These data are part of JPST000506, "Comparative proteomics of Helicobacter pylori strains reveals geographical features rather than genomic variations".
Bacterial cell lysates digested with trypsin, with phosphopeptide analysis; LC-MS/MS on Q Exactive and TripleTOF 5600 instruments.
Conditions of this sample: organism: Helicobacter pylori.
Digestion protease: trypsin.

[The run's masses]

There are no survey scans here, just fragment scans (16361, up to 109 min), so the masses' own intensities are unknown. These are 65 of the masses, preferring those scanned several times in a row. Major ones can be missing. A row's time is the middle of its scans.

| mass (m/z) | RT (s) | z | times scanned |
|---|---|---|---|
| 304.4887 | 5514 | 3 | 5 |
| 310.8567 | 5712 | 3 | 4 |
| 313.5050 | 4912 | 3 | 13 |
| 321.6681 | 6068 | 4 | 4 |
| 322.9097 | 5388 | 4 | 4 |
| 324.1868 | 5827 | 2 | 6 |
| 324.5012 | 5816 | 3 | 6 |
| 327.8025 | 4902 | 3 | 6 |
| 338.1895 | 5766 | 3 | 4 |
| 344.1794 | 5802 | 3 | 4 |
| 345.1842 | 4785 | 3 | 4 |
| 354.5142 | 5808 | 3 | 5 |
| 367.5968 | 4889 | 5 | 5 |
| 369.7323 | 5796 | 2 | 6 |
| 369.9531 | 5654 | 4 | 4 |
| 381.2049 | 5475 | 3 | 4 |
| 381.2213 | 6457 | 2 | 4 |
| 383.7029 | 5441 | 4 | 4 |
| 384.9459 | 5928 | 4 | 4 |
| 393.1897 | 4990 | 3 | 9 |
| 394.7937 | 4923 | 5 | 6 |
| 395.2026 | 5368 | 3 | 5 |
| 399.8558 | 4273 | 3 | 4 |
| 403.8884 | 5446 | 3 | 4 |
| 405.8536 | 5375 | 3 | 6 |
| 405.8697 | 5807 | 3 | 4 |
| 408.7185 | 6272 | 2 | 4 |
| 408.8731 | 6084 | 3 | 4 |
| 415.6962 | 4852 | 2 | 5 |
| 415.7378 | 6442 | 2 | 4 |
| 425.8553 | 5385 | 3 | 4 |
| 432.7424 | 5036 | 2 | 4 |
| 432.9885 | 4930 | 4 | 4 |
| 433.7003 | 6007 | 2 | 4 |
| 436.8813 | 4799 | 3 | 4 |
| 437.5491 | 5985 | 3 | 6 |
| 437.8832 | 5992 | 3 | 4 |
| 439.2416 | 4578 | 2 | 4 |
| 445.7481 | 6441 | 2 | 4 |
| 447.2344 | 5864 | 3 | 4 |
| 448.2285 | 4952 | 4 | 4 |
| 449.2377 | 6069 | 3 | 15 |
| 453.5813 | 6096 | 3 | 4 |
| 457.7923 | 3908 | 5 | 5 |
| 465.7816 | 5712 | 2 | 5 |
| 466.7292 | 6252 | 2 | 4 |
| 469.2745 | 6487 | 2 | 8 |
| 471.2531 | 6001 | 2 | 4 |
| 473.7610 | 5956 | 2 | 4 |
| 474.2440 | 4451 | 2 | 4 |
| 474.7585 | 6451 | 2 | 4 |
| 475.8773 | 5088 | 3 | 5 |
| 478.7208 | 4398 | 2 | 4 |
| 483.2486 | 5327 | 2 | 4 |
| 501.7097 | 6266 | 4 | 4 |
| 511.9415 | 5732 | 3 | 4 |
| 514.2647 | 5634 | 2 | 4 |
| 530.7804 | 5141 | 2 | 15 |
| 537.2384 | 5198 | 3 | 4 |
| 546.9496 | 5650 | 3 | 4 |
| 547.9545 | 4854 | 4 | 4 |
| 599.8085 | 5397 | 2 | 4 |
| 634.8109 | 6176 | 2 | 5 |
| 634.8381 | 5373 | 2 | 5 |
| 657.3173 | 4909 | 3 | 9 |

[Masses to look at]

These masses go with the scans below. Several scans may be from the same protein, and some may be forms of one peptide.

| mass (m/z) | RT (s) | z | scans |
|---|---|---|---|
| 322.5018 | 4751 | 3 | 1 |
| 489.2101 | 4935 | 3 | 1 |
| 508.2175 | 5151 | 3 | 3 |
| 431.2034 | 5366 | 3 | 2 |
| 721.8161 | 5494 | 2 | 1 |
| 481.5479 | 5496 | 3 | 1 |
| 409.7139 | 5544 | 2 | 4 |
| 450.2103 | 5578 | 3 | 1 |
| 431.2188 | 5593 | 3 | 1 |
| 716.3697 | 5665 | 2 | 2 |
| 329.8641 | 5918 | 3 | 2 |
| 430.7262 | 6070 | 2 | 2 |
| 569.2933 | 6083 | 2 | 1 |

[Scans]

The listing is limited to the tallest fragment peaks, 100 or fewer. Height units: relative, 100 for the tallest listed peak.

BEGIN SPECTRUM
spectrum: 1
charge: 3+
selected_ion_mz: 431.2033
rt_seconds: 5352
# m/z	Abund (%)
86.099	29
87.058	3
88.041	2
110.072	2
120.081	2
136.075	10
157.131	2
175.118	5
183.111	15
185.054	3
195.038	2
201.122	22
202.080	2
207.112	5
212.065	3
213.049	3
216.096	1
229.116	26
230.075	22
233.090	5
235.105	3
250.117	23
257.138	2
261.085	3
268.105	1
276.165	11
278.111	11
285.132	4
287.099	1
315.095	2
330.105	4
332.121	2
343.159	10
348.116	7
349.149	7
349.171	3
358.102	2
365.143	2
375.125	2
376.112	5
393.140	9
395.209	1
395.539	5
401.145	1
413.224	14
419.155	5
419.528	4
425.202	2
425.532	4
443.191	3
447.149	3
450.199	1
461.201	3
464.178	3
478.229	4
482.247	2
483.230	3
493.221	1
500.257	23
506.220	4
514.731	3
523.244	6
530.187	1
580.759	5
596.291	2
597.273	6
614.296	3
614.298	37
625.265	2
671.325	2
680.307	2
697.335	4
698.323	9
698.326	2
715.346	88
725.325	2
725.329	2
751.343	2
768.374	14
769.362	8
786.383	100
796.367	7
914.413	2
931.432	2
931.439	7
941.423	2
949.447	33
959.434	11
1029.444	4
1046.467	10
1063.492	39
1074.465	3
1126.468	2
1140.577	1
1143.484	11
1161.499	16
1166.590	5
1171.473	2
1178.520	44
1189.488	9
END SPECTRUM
Best hit: LDNYATNSHTR
Est. probability: 0.99
Could also be: none found
Fragment assignments: immonium H = 110.07; immonium Y = 136.08; y1 = 175.12; a2 = 201.12; internal NS = 202.08; internal YA-CO = 207.11; internal TN = 216.10; b2 = 229.12; internal DN = 230.08; internal YA = 235.11; internal NY-CO = 250.12; y2 = 276.17; internal NY = 278.11; b3 = 343.16; internal NYA = 349.15; y6-H2O(2+) = 349.17; internal DNY = 393.14; y3-H2O = 395.21; y3 = 413.22; p-H2O(3+) = 425.20; p-NH3(3+) = 425.53; internal NYAT = 450.20; internal DNYA = 464.18; a4 = 478.23; y4-H2O = 482.25; y4-NH3 = 483.23; y4 = 500.26; b4 = 506.22; y9-H2O(2+) = 523.24; y10-H2O(2+) = 580.76; y5-H2O = 596.29; y5-NH3 = 597.27; y5 = 614.30; y6-H2O = 697.34; y6-NH3 = 698.32; y6 = 715.35; y7-H2O = 768.37; y7-NH3 = 769.36; y7 = 786.38; y8-H2O = 931.44; y8 = 949.45; y9-NH3 = 1046.47; y9 = 1063.49; y10-NH3 = 1161.50; y10 = 1178.52

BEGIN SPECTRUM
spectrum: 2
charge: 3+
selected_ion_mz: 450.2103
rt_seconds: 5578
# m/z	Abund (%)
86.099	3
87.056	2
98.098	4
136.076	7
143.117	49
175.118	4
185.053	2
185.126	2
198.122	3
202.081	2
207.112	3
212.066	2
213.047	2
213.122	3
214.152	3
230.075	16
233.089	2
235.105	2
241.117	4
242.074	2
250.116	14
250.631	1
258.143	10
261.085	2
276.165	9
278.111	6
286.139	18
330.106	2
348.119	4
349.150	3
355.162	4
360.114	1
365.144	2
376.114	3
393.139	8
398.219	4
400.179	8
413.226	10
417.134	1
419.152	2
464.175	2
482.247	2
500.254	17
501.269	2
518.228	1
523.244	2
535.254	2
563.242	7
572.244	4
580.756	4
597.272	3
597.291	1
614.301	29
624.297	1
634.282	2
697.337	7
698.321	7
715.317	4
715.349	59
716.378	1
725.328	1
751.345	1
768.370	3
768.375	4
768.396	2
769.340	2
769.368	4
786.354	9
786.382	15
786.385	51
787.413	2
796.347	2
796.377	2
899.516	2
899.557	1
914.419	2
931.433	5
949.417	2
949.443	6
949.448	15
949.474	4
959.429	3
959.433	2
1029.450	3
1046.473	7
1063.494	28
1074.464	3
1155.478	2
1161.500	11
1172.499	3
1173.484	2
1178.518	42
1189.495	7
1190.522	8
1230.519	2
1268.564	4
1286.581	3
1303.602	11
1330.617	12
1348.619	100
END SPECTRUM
Against scan 1, this peptide measures about 57.02 Da heavier. Shared peaks include scan 1's y3, y4, y5, y6, y7, y8, y9 and y10. Moved by the same mass: that scan's b2 to 286.14, b3 to 400.18, b4 to 563.24.
Best hit: [Carbamidomethyl]-LDNYATNSHTR
Est. probability: 0.85
Could also be: none found
Fragment assignments: immonium L/I = 86.10; immonium N = 87.06; immonium Y = 136.08; a1 = 143.12; y1 = 175.12; internal NS = 202.08; internal YA-CO = 207.11; internal DN = 230.08; internal YA = 235.11; internal NY-CO = 250.12; y4(2+) = 250.63; a2 = 258.14; y2 = 276.17; internal NY = 278.11; b2 = 286.14; internal NYA = 349.15; internal DNY = 393.14; b3 = 400.18; y3 = 413.23; internal DNYA = 464.18; y4-H2O = 482.25; y4 = 500.25; y9-H2O(2+) = 523.24; a4 = 535.25; b4 = 563.24; y10-H2O(2+) = 580.76; y5-NH3 = 597.27; y5 = 614.30; b5 = 634.28; y6-H2O = 697.34; y6-NH3 = 698.32; y6 = 715.35; y7-H2O = 768.38; y7-NH3 = 769.37; y7 = 786.39; y8-H2O = 931.43; y8 = 949.45; y9-NH3 = 1046.47; y9 = 1063.49; y10-NH3 = 1161.50; y10 = 1178.52; p = 1348.62

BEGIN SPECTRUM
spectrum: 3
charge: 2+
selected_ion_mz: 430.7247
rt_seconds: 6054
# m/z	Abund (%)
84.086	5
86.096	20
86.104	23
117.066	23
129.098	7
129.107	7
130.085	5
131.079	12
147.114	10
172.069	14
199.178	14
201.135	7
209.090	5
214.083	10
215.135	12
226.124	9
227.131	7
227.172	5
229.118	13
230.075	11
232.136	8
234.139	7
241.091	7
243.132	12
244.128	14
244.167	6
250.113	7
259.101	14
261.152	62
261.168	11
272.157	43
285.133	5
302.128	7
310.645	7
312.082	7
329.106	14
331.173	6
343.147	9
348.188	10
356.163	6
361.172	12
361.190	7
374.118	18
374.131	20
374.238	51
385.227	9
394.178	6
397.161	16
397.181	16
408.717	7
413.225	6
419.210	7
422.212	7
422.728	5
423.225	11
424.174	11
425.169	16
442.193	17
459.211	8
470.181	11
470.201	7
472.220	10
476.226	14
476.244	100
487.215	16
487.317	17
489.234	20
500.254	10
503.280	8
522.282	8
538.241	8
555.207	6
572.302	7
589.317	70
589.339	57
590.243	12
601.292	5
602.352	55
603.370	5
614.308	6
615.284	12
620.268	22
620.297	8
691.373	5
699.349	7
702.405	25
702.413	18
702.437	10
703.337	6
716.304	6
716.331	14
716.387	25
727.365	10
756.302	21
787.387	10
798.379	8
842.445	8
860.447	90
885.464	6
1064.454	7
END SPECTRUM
Best hit: [Carbamidomethyl]-SNDLINK
Est. probability: 0.85
Could also be: none found
Fragment assignments: immonium L/I = 86.10; a1 = 117.07; y1-NH3 = 130.09; y1 = 147.11; b2-H2O = 241.09; y2-NH3 = 244.13; y4(2+) = 244.17; b2 = 259.10; y2 = 261.15; b3 = 374.13; y3 = 374.24; p-NH3(2+) = 422.21; b4-NH3 = 470.18; b4 = 487.22; y4 = 487.32; y5 = 602.35; y6 = 716.39; p = 860.45

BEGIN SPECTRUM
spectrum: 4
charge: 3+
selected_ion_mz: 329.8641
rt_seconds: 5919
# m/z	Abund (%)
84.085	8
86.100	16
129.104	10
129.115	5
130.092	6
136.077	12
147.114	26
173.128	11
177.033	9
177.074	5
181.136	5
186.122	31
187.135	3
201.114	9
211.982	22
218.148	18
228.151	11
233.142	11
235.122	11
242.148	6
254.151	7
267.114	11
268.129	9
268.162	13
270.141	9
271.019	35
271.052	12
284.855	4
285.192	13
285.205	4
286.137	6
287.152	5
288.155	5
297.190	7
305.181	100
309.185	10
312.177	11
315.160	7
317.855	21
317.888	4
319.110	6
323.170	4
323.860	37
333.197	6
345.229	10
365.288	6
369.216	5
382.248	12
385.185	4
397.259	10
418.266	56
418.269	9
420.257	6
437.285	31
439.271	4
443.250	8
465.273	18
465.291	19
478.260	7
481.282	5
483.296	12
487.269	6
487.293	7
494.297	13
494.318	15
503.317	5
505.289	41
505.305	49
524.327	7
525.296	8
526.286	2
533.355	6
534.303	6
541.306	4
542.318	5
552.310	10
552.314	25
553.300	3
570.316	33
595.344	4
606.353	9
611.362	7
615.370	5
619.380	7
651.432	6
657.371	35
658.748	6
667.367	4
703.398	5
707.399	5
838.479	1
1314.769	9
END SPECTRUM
Best hit: [Carbamidomethyl]-KVPTSLSAK
Est. probability: 0.65
Could also be: K[Carbamidomethyl]VPTSLSAK, 0.25
The site of the modification is ambiguous.
Fragment assignments (first sequence): y1-H2O = 129.10; y1 = 147.11; b1 = 186.12; y2 = 218.15; b4-H2O(2+) = 233.14; b4(2+) = 242.15; b2-NH3 = 268.16; b2 = 285.19; y3-NH3 = 288.16; y3 = 305.18; p-H2O(3+) = 323.86; b6-H2O(2+) = 333.20; b3 = 382.25; y4 = 418.27; b4-H2O = 465.27; b4 = 483.30; y5-H2O = 487.29; p(2+) = 494.30; y5 = 505.31; b5-H2O = 552.31; b5-NH3 = 553.30; b5 = 570.32; y6 = 606.35; y7 = 703.40

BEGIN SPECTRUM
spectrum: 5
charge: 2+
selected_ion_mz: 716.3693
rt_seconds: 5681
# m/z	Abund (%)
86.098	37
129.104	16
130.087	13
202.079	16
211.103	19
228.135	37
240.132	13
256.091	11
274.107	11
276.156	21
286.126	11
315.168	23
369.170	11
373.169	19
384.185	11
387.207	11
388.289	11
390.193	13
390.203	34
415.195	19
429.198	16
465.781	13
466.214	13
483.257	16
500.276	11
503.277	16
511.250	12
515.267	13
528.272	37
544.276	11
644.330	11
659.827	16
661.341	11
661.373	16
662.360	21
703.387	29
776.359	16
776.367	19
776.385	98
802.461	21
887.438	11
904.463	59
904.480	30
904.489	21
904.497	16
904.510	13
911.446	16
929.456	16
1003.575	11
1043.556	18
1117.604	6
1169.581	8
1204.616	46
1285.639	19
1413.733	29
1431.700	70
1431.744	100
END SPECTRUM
Best hit: INSNVKDGTINEK
Est. probability: 0.99
Could also be: none found
Fragment assignments: immonium L/I = 86.10; y1-H2O = 129.10; y1-NH3 = 130.09; b2 = 228.14; y2 = 276.16; b3 = 315.17; y3-NH3 = 373.17; y3 = 390.20; internal NSNV = 415.20; y4 = 503.28; b5-NH3 = 511.25; b5 = 528.27; y6-NH3 = 644.33; y12(2+) = 659.83; y6 = 661.34; y7 = 776.39; y8-NH3 = 887.44; y8 = 904.48; b9-H2O = 911.45; b9 = 929.46; y10 = 1117.60; y11 = 1204.62; b12 = 1285.64; p = 1431.74

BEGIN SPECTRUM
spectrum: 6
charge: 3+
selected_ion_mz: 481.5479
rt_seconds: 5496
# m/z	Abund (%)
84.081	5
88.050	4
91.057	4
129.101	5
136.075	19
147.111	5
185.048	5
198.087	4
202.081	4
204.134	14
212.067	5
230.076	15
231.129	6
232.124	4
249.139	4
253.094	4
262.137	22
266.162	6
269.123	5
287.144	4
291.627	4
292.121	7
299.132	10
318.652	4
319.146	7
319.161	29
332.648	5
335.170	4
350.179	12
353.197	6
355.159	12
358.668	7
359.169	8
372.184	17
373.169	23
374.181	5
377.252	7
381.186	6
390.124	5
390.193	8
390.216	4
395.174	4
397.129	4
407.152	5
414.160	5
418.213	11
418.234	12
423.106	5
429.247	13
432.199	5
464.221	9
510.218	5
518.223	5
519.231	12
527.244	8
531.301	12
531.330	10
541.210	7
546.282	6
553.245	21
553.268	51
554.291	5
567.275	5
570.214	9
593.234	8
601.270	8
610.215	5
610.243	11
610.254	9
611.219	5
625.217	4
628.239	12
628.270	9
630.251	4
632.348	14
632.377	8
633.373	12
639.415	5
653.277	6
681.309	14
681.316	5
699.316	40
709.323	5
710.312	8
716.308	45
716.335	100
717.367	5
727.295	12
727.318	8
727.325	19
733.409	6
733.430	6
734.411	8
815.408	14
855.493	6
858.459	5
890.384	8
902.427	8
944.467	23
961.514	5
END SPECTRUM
Best hit: KHDC[Carbamidomethyl]SVYYQDK
Est. probability: 0.99
Could also be: none found
Fragment assignments: immonium K-NH3 = 84.08; y1-H2O = 129.10; immonium Y = 136.08; y1 = 147.11; b2-NH3 = 249.14; y2 = 262.14; b2 = 266.16; a3 = 353.20; b6-H2O(2+) = 355.16; y5(2+) = 358.67; y3-H2O = 372.18; y3-NH3 = 373.17; b3 = 381.19; y3 = 390.19; b8-H2O(2+) = 518.22; b4 = 541.21; y4 = 553.27; b5-H2O = 610.24; b5-NH3 = 611.22; b5 = 628.24; y5 = 716.34; b6 = 727.32; y6 = 815.41; b7 = 890.38; y7 = 902.43

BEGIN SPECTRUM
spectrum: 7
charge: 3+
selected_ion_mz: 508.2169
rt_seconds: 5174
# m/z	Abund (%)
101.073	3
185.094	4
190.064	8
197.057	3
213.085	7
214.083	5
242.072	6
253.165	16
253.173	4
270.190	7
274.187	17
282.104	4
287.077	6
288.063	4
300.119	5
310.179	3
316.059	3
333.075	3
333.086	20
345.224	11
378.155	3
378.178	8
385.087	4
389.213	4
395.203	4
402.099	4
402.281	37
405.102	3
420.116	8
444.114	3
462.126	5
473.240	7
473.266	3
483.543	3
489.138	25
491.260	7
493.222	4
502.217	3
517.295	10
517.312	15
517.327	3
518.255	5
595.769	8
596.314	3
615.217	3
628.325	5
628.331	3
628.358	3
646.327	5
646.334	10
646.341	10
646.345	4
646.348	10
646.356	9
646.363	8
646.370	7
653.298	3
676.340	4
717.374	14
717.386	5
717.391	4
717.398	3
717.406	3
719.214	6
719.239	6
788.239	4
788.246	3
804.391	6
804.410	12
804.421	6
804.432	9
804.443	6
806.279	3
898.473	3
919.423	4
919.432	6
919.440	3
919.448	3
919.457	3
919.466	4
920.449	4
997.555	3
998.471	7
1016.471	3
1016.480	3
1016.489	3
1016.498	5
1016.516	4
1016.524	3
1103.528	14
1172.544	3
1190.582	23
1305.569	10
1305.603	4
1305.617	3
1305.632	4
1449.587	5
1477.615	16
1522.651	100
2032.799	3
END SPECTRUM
Best hit: [Carbamidomethyl]-C[Carbamidomethyl]DSSPDSAEDVRK
Est. probability: 0.85
Could also be: none found
Fragment assignments: a1 = 190.06; internal SPD = 300.12; b2 = 333.09; y3 = 402.28; b3 = 420.12; b4-H2O = 489.14; p-H2O(3+) = 502.22; y4 = 517.31; y5-H2O = 628.33; y5 = 646.35; y12(2+) = 653.30; y6 = 717.39; b6 = 719.24; b7-H2O = 788.25; y7 = 804.42; y8 = 919.45; y8 iso1 = 920.45; y9-H2O = 998.47; y9 = 1016.50; y10 = 1103.53; y11-H2O = 1172.54; y11 = 1190.58; y12 = 1305.60; p = 1522.65

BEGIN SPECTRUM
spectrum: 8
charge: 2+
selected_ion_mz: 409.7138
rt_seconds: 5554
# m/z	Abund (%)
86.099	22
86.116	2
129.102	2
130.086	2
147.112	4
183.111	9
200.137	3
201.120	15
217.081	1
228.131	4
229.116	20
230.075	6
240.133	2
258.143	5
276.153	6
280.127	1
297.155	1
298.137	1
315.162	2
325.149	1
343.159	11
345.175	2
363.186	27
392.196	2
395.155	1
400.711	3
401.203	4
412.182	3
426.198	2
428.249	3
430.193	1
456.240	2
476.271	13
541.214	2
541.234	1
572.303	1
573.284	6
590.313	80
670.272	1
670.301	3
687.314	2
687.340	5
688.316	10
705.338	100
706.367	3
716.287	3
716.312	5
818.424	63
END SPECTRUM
Best hit: LDNLSEK
Est. probability: 0.50
Could also be: IDNLSEK, 0.50
The I/L forms fit the peaks equally well.
Fragment assignments (first sequence): y1-H2O = 129.10; y1-NH3 = 130.09; y1 = 147.11; internal NL-CO = 200.14; a2 = 201.12; internal SE = 217.08; internal NL = 228.13; b2 = 229.12; internal DN = 230.08; y2-H2O = 258.14; y2 = 276.15; a3 = 315.16; b3-H2O = 325.15; b3 = 343.16; y3-H2O = 345.18; y3 = 363.19; p-H2O(2+) = 400.71; p-NH3(2+) = 401.20; a4 = 428.25; internal DNLS = 430.19; b4 = 456.24; y4 = 476.27; y5-H2O = 572.30; y5-NH3 = 573.28; y5 = 590.31; y6-NH3 = 688.32; y6 = 705.34; p = 818.42

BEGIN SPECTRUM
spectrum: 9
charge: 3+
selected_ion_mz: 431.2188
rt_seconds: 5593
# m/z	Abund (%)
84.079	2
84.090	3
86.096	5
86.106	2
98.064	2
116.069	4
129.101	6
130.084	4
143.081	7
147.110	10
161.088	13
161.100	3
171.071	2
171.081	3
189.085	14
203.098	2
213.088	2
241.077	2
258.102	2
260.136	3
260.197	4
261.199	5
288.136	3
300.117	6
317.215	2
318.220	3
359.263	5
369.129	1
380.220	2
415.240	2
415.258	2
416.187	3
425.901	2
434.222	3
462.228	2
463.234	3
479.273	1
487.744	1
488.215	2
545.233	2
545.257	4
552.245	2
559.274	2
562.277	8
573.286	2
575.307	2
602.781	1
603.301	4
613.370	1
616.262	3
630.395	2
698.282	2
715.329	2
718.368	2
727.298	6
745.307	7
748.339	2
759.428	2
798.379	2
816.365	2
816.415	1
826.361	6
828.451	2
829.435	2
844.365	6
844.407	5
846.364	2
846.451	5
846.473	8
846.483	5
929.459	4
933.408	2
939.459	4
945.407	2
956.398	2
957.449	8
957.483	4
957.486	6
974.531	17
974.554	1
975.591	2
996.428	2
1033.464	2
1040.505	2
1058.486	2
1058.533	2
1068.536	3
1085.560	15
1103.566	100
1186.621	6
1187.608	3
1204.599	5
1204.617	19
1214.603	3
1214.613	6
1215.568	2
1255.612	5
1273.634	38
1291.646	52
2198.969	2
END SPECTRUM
Best hit: STEQSERDVIK
Est. probability: 0.99
Could also be: none found
Fragment assignments: immonium K-NH3 = 84.08; immonium L/I = 86.10; y1-H2O = 129.10; y1-NH3 = 130.08; y1 = 147.11; b2 = 189.09; y2 = 260.20; b3-H2O = 300.12; y3 = 359.26; y6(2+) = 380.22; b10(2+) = 573.29; y5-NH3 = 613.37; y5 = 630.40; y6 = 759.43; y7-H2O = 828.45; y7-NH3 = 829.44; y7 = 846.47; b8 = 933.41; y8-NH3 = 957.49; y8 = 974.53; y9-H2O = 1085.56; y9 = 1103.57; y10-H2O = 1186.62; y10-NH3 = 1187.61; y10 = 1204.62; p = 1291.65

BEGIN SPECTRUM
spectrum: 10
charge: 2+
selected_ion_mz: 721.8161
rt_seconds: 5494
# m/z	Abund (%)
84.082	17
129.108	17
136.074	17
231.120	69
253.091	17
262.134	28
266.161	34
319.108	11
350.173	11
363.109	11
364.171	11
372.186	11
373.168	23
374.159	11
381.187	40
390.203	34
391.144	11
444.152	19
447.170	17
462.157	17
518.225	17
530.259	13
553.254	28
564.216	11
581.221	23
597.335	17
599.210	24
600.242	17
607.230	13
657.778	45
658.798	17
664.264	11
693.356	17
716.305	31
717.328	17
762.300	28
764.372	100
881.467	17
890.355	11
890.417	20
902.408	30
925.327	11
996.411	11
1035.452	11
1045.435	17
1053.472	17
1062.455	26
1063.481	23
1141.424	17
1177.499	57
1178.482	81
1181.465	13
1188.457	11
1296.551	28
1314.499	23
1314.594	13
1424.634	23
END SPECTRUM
Same neutral mass as scan 6, at another charge and at about the same time. Recurring here: that scan's b2, b3, y3, y4 and y7.
Best hit: KHDC[Carbamidomethyl]SVYYQDK
Est. probability: 0.99
Could also be: none found
Fragment assignments: immonium K-NH3 = 84.08; immonium Y = 136.07; b2 = 266.16; internal SVY = 350.17; y3-H2O = 372.19; y3-NH3 = 373.17; b3 = 381.19; y3 = 390.20; b8-H2O(2+) = 518.23; y4 = 553.25; y10(2+) = 657.78; y7 = 902.41; b8-H2O = 1035.45; y8-NH3 = 1045.44; y8 = 1062.46; y9 = 1177.50; b10 = 1296.55

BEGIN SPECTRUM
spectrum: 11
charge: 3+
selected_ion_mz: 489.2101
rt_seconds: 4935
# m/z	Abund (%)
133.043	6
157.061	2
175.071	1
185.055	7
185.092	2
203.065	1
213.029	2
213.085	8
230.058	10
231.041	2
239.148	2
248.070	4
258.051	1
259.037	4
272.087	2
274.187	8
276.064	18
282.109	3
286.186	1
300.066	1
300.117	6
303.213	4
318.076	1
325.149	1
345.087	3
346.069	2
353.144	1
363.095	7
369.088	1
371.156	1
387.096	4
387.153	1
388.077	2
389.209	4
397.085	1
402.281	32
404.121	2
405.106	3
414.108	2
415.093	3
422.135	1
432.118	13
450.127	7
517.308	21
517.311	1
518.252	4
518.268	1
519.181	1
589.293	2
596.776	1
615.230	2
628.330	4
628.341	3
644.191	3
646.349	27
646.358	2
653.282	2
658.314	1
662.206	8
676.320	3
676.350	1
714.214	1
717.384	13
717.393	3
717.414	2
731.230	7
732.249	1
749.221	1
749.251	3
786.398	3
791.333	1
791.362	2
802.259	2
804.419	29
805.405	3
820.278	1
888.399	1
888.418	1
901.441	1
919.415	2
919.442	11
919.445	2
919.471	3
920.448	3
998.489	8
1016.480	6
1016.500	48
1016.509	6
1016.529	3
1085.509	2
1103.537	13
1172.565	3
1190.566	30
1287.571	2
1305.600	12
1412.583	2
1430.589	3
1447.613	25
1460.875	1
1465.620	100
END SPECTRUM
Against scan 7, the neutral mass is about 57.02 Da lighter. Shared peaks include that scan's y5, y6, y7, y8, y9, y10, y11 and y12. Moved by the same mass: scan 7's b2 to 276.06, b3 to 363.10, b6 to 662.21.
Best hit: C[Carbamidomethyl]DSSPDSAEDVRK
Est. probability: 0.99
Could also be: none found
Fragment assignments: a1 = 133.04; internal SS-H2O = 157.06; internal SS = 175.07; internal DS-H2O = 185.06; internal SP = 185.09; internal DS = 203.07; internal PD = 213.09; a2 = 248.07; b2-H2O = 258.05; b2 = 276.06; internal SPD-H2O = 282.11; y2-NH3 = 286.19; internal SPD = 300.12; y2 = 303.21; b3-H2O = 345.09; b3 = 363.10; internal PDSA = 371.16; internal DSSP = 387.15; y3 = 402.28; a4 = 422.14; b4-H2O = 432.12; b4 = 450.13; y4 = 517.31; y5-H2O = 628.34; b6-H2O = 644.19; y5 = 646.35; b6 = 662.21; y6 = 717.39; b7-H2O = 731.23; y7-H2O = 786.40; b8-H2O = 802.26; y7 = 804.42; b8 = 820.28; y8-H2O = 901.44; y8 = 919.45; y8 iso1 = 920.45; y9-H2O = 998.49; y9 = 1016.50; y10-H2O = 1085.51; y10 = 1103.54; y11-H2O = 1172.57; y11 = 1190.57; y12-H2O = 1287.57; y12 = 1305.60; p = 1465.62

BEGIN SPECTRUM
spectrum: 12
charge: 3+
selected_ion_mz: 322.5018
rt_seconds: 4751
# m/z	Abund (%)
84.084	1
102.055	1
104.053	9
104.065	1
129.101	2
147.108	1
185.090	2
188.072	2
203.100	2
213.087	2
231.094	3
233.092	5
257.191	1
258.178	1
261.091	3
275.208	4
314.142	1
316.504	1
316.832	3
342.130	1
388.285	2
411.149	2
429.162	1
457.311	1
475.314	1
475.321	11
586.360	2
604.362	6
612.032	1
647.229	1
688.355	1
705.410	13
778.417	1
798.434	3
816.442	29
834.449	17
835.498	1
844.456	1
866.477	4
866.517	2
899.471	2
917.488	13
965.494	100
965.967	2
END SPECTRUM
Best hit: METESLKK
Est. probability: 0.99
Could also be: none found
Fragment assignments: immonium E = 102.06; immonium M = 104.05; y1-H2O = 129.10; internal ET-CO = 203.10; internal ET-H2O = 213.09; internal ET = 231.09; a2 = 233.09; y2-NH3 = 258.18; b2 = 261.09; y2 = 275.21; p-H2O(3+) = 316.50; p-NH3(3+) = 316.83; y3 = 388.29; y4-H2O = 457.31; y4 = 475.32; y5-H2O = 586.36; y5 = 604.36; y6 = 705.41; y7-H2O = 816.44; y7 = 834.45; p = 965.49

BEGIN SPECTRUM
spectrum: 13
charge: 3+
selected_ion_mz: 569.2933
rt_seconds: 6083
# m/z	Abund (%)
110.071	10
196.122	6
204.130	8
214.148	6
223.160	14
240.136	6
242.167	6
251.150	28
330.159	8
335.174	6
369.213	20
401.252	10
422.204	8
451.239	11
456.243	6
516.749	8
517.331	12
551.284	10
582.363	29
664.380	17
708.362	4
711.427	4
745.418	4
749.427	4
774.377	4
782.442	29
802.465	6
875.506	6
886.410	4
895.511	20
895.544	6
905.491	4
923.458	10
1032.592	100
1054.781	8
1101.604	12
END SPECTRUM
Best hit: not identified

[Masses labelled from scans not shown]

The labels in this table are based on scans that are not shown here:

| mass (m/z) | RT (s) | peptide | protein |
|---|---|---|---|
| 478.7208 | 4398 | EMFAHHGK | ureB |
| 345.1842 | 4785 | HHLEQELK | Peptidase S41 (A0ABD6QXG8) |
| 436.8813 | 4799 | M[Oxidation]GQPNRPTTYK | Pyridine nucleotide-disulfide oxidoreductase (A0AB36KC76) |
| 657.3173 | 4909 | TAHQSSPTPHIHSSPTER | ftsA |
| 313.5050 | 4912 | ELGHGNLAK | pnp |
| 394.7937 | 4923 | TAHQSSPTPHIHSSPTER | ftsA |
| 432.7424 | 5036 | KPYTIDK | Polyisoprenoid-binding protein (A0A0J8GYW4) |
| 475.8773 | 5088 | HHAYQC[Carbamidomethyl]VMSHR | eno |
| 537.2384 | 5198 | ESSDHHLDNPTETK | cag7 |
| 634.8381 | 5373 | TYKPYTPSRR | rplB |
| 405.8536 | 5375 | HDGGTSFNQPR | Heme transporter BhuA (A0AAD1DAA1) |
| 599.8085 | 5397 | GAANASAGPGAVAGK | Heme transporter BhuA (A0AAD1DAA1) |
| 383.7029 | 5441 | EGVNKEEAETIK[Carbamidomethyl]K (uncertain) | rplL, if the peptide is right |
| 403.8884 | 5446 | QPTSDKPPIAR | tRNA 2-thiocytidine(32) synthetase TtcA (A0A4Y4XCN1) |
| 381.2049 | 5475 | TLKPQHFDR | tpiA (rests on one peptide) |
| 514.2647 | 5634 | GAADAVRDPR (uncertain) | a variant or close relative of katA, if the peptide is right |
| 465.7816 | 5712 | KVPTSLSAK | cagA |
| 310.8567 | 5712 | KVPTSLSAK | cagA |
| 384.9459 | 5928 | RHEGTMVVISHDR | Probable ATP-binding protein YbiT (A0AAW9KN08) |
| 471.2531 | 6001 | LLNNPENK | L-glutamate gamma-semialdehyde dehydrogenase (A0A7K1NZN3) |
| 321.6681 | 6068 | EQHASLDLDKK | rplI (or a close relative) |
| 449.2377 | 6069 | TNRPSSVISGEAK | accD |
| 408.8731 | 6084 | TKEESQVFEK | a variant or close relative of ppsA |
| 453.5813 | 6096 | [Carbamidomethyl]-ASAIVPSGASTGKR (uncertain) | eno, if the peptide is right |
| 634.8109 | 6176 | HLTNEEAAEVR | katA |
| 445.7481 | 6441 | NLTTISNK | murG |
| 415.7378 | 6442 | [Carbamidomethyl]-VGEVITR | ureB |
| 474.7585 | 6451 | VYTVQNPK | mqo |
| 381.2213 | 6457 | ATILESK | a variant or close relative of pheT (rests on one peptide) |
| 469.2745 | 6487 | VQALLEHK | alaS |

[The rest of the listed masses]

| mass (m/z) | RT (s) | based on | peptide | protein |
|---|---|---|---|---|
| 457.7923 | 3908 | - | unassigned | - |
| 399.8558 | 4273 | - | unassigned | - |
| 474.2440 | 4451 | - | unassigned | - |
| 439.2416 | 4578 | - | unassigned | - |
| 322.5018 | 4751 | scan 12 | METESLKK | Chaperone protein ClpB (A0ABD7CAX2) |
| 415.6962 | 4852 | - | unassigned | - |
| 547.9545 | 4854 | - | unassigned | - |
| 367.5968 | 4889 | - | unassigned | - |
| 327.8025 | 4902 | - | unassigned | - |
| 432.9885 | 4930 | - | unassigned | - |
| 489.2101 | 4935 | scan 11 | C[Carbamidomethyl]DSSPDSAEDVRK | AHSG of Bos taurus, a contaminant |
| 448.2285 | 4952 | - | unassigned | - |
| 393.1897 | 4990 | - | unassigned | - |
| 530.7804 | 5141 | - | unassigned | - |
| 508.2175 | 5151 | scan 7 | [Carbamidomethyl]-C[Carbamidomethyl]DSSPDSAEDVRK | AHSG of Bos taurus, a contaminant |
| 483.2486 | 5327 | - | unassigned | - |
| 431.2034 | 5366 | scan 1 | LDNYATNSHTR | a variant or close relative of cagA |
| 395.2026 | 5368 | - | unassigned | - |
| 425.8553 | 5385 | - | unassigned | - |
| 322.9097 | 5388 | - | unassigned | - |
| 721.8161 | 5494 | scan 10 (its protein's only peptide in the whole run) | KHDC[Carbamidomethyl]SVYYQDK | HP_1042 (rests on one peptide) |
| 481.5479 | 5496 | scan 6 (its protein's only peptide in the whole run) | KHDC[Carbamidomethyl]SVYYQDK | HP_1042 (rests on one peptide) |
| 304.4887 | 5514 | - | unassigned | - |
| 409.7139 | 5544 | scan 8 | LDNLSEK (I or L uncertain) | a variant or close relative of cagA |
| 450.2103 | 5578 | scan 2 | [Carbamidomethyl]-LDNYATNSHTR | a variant or close relative of cagA |
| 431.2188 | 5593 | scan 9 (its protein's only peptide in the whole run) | STEQSERDVIK | Arginase (A0A6F8E8G8) (rests on one peptide) |
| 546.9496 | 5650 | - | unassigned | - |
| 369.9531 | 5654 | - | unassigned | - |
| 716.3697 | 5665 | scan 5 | INSNVKDGTINEK | a variant or close relative of cagA |
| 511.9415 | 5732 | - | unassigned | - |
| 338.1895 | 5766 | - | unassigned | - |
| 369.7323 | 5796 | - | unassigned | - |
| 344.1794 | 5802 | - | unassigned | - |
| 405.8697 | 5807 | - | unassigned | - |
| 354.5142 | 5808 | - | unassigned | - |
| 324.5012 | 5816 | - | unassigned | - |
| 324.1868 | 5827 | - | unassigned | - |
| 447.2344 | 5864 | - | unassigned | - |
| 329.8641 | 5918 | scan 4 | [Carbamidomethyl]-KVPTSLSAK (site uncertain) | cagA |
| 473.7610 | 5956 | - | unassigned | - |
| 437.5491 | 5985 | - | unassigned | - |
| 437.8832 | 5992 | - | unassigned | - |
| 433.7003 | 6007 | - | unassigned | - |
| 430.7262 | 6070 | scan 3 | [Carbamidomethyl]-SNDLINK | a variant or close relative of cagA |
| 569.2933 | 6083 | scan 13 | unassigned | - |
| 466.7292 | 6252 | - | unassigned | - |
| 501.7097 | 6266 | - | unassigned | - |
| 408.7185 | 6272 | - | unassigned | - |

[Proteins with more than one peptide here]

- Scans 1, 2, 3, 4, 5 and 8: 5 peptides of Cytotoxin associated protein A (cagA, Q60FQ7) or of its close relatives.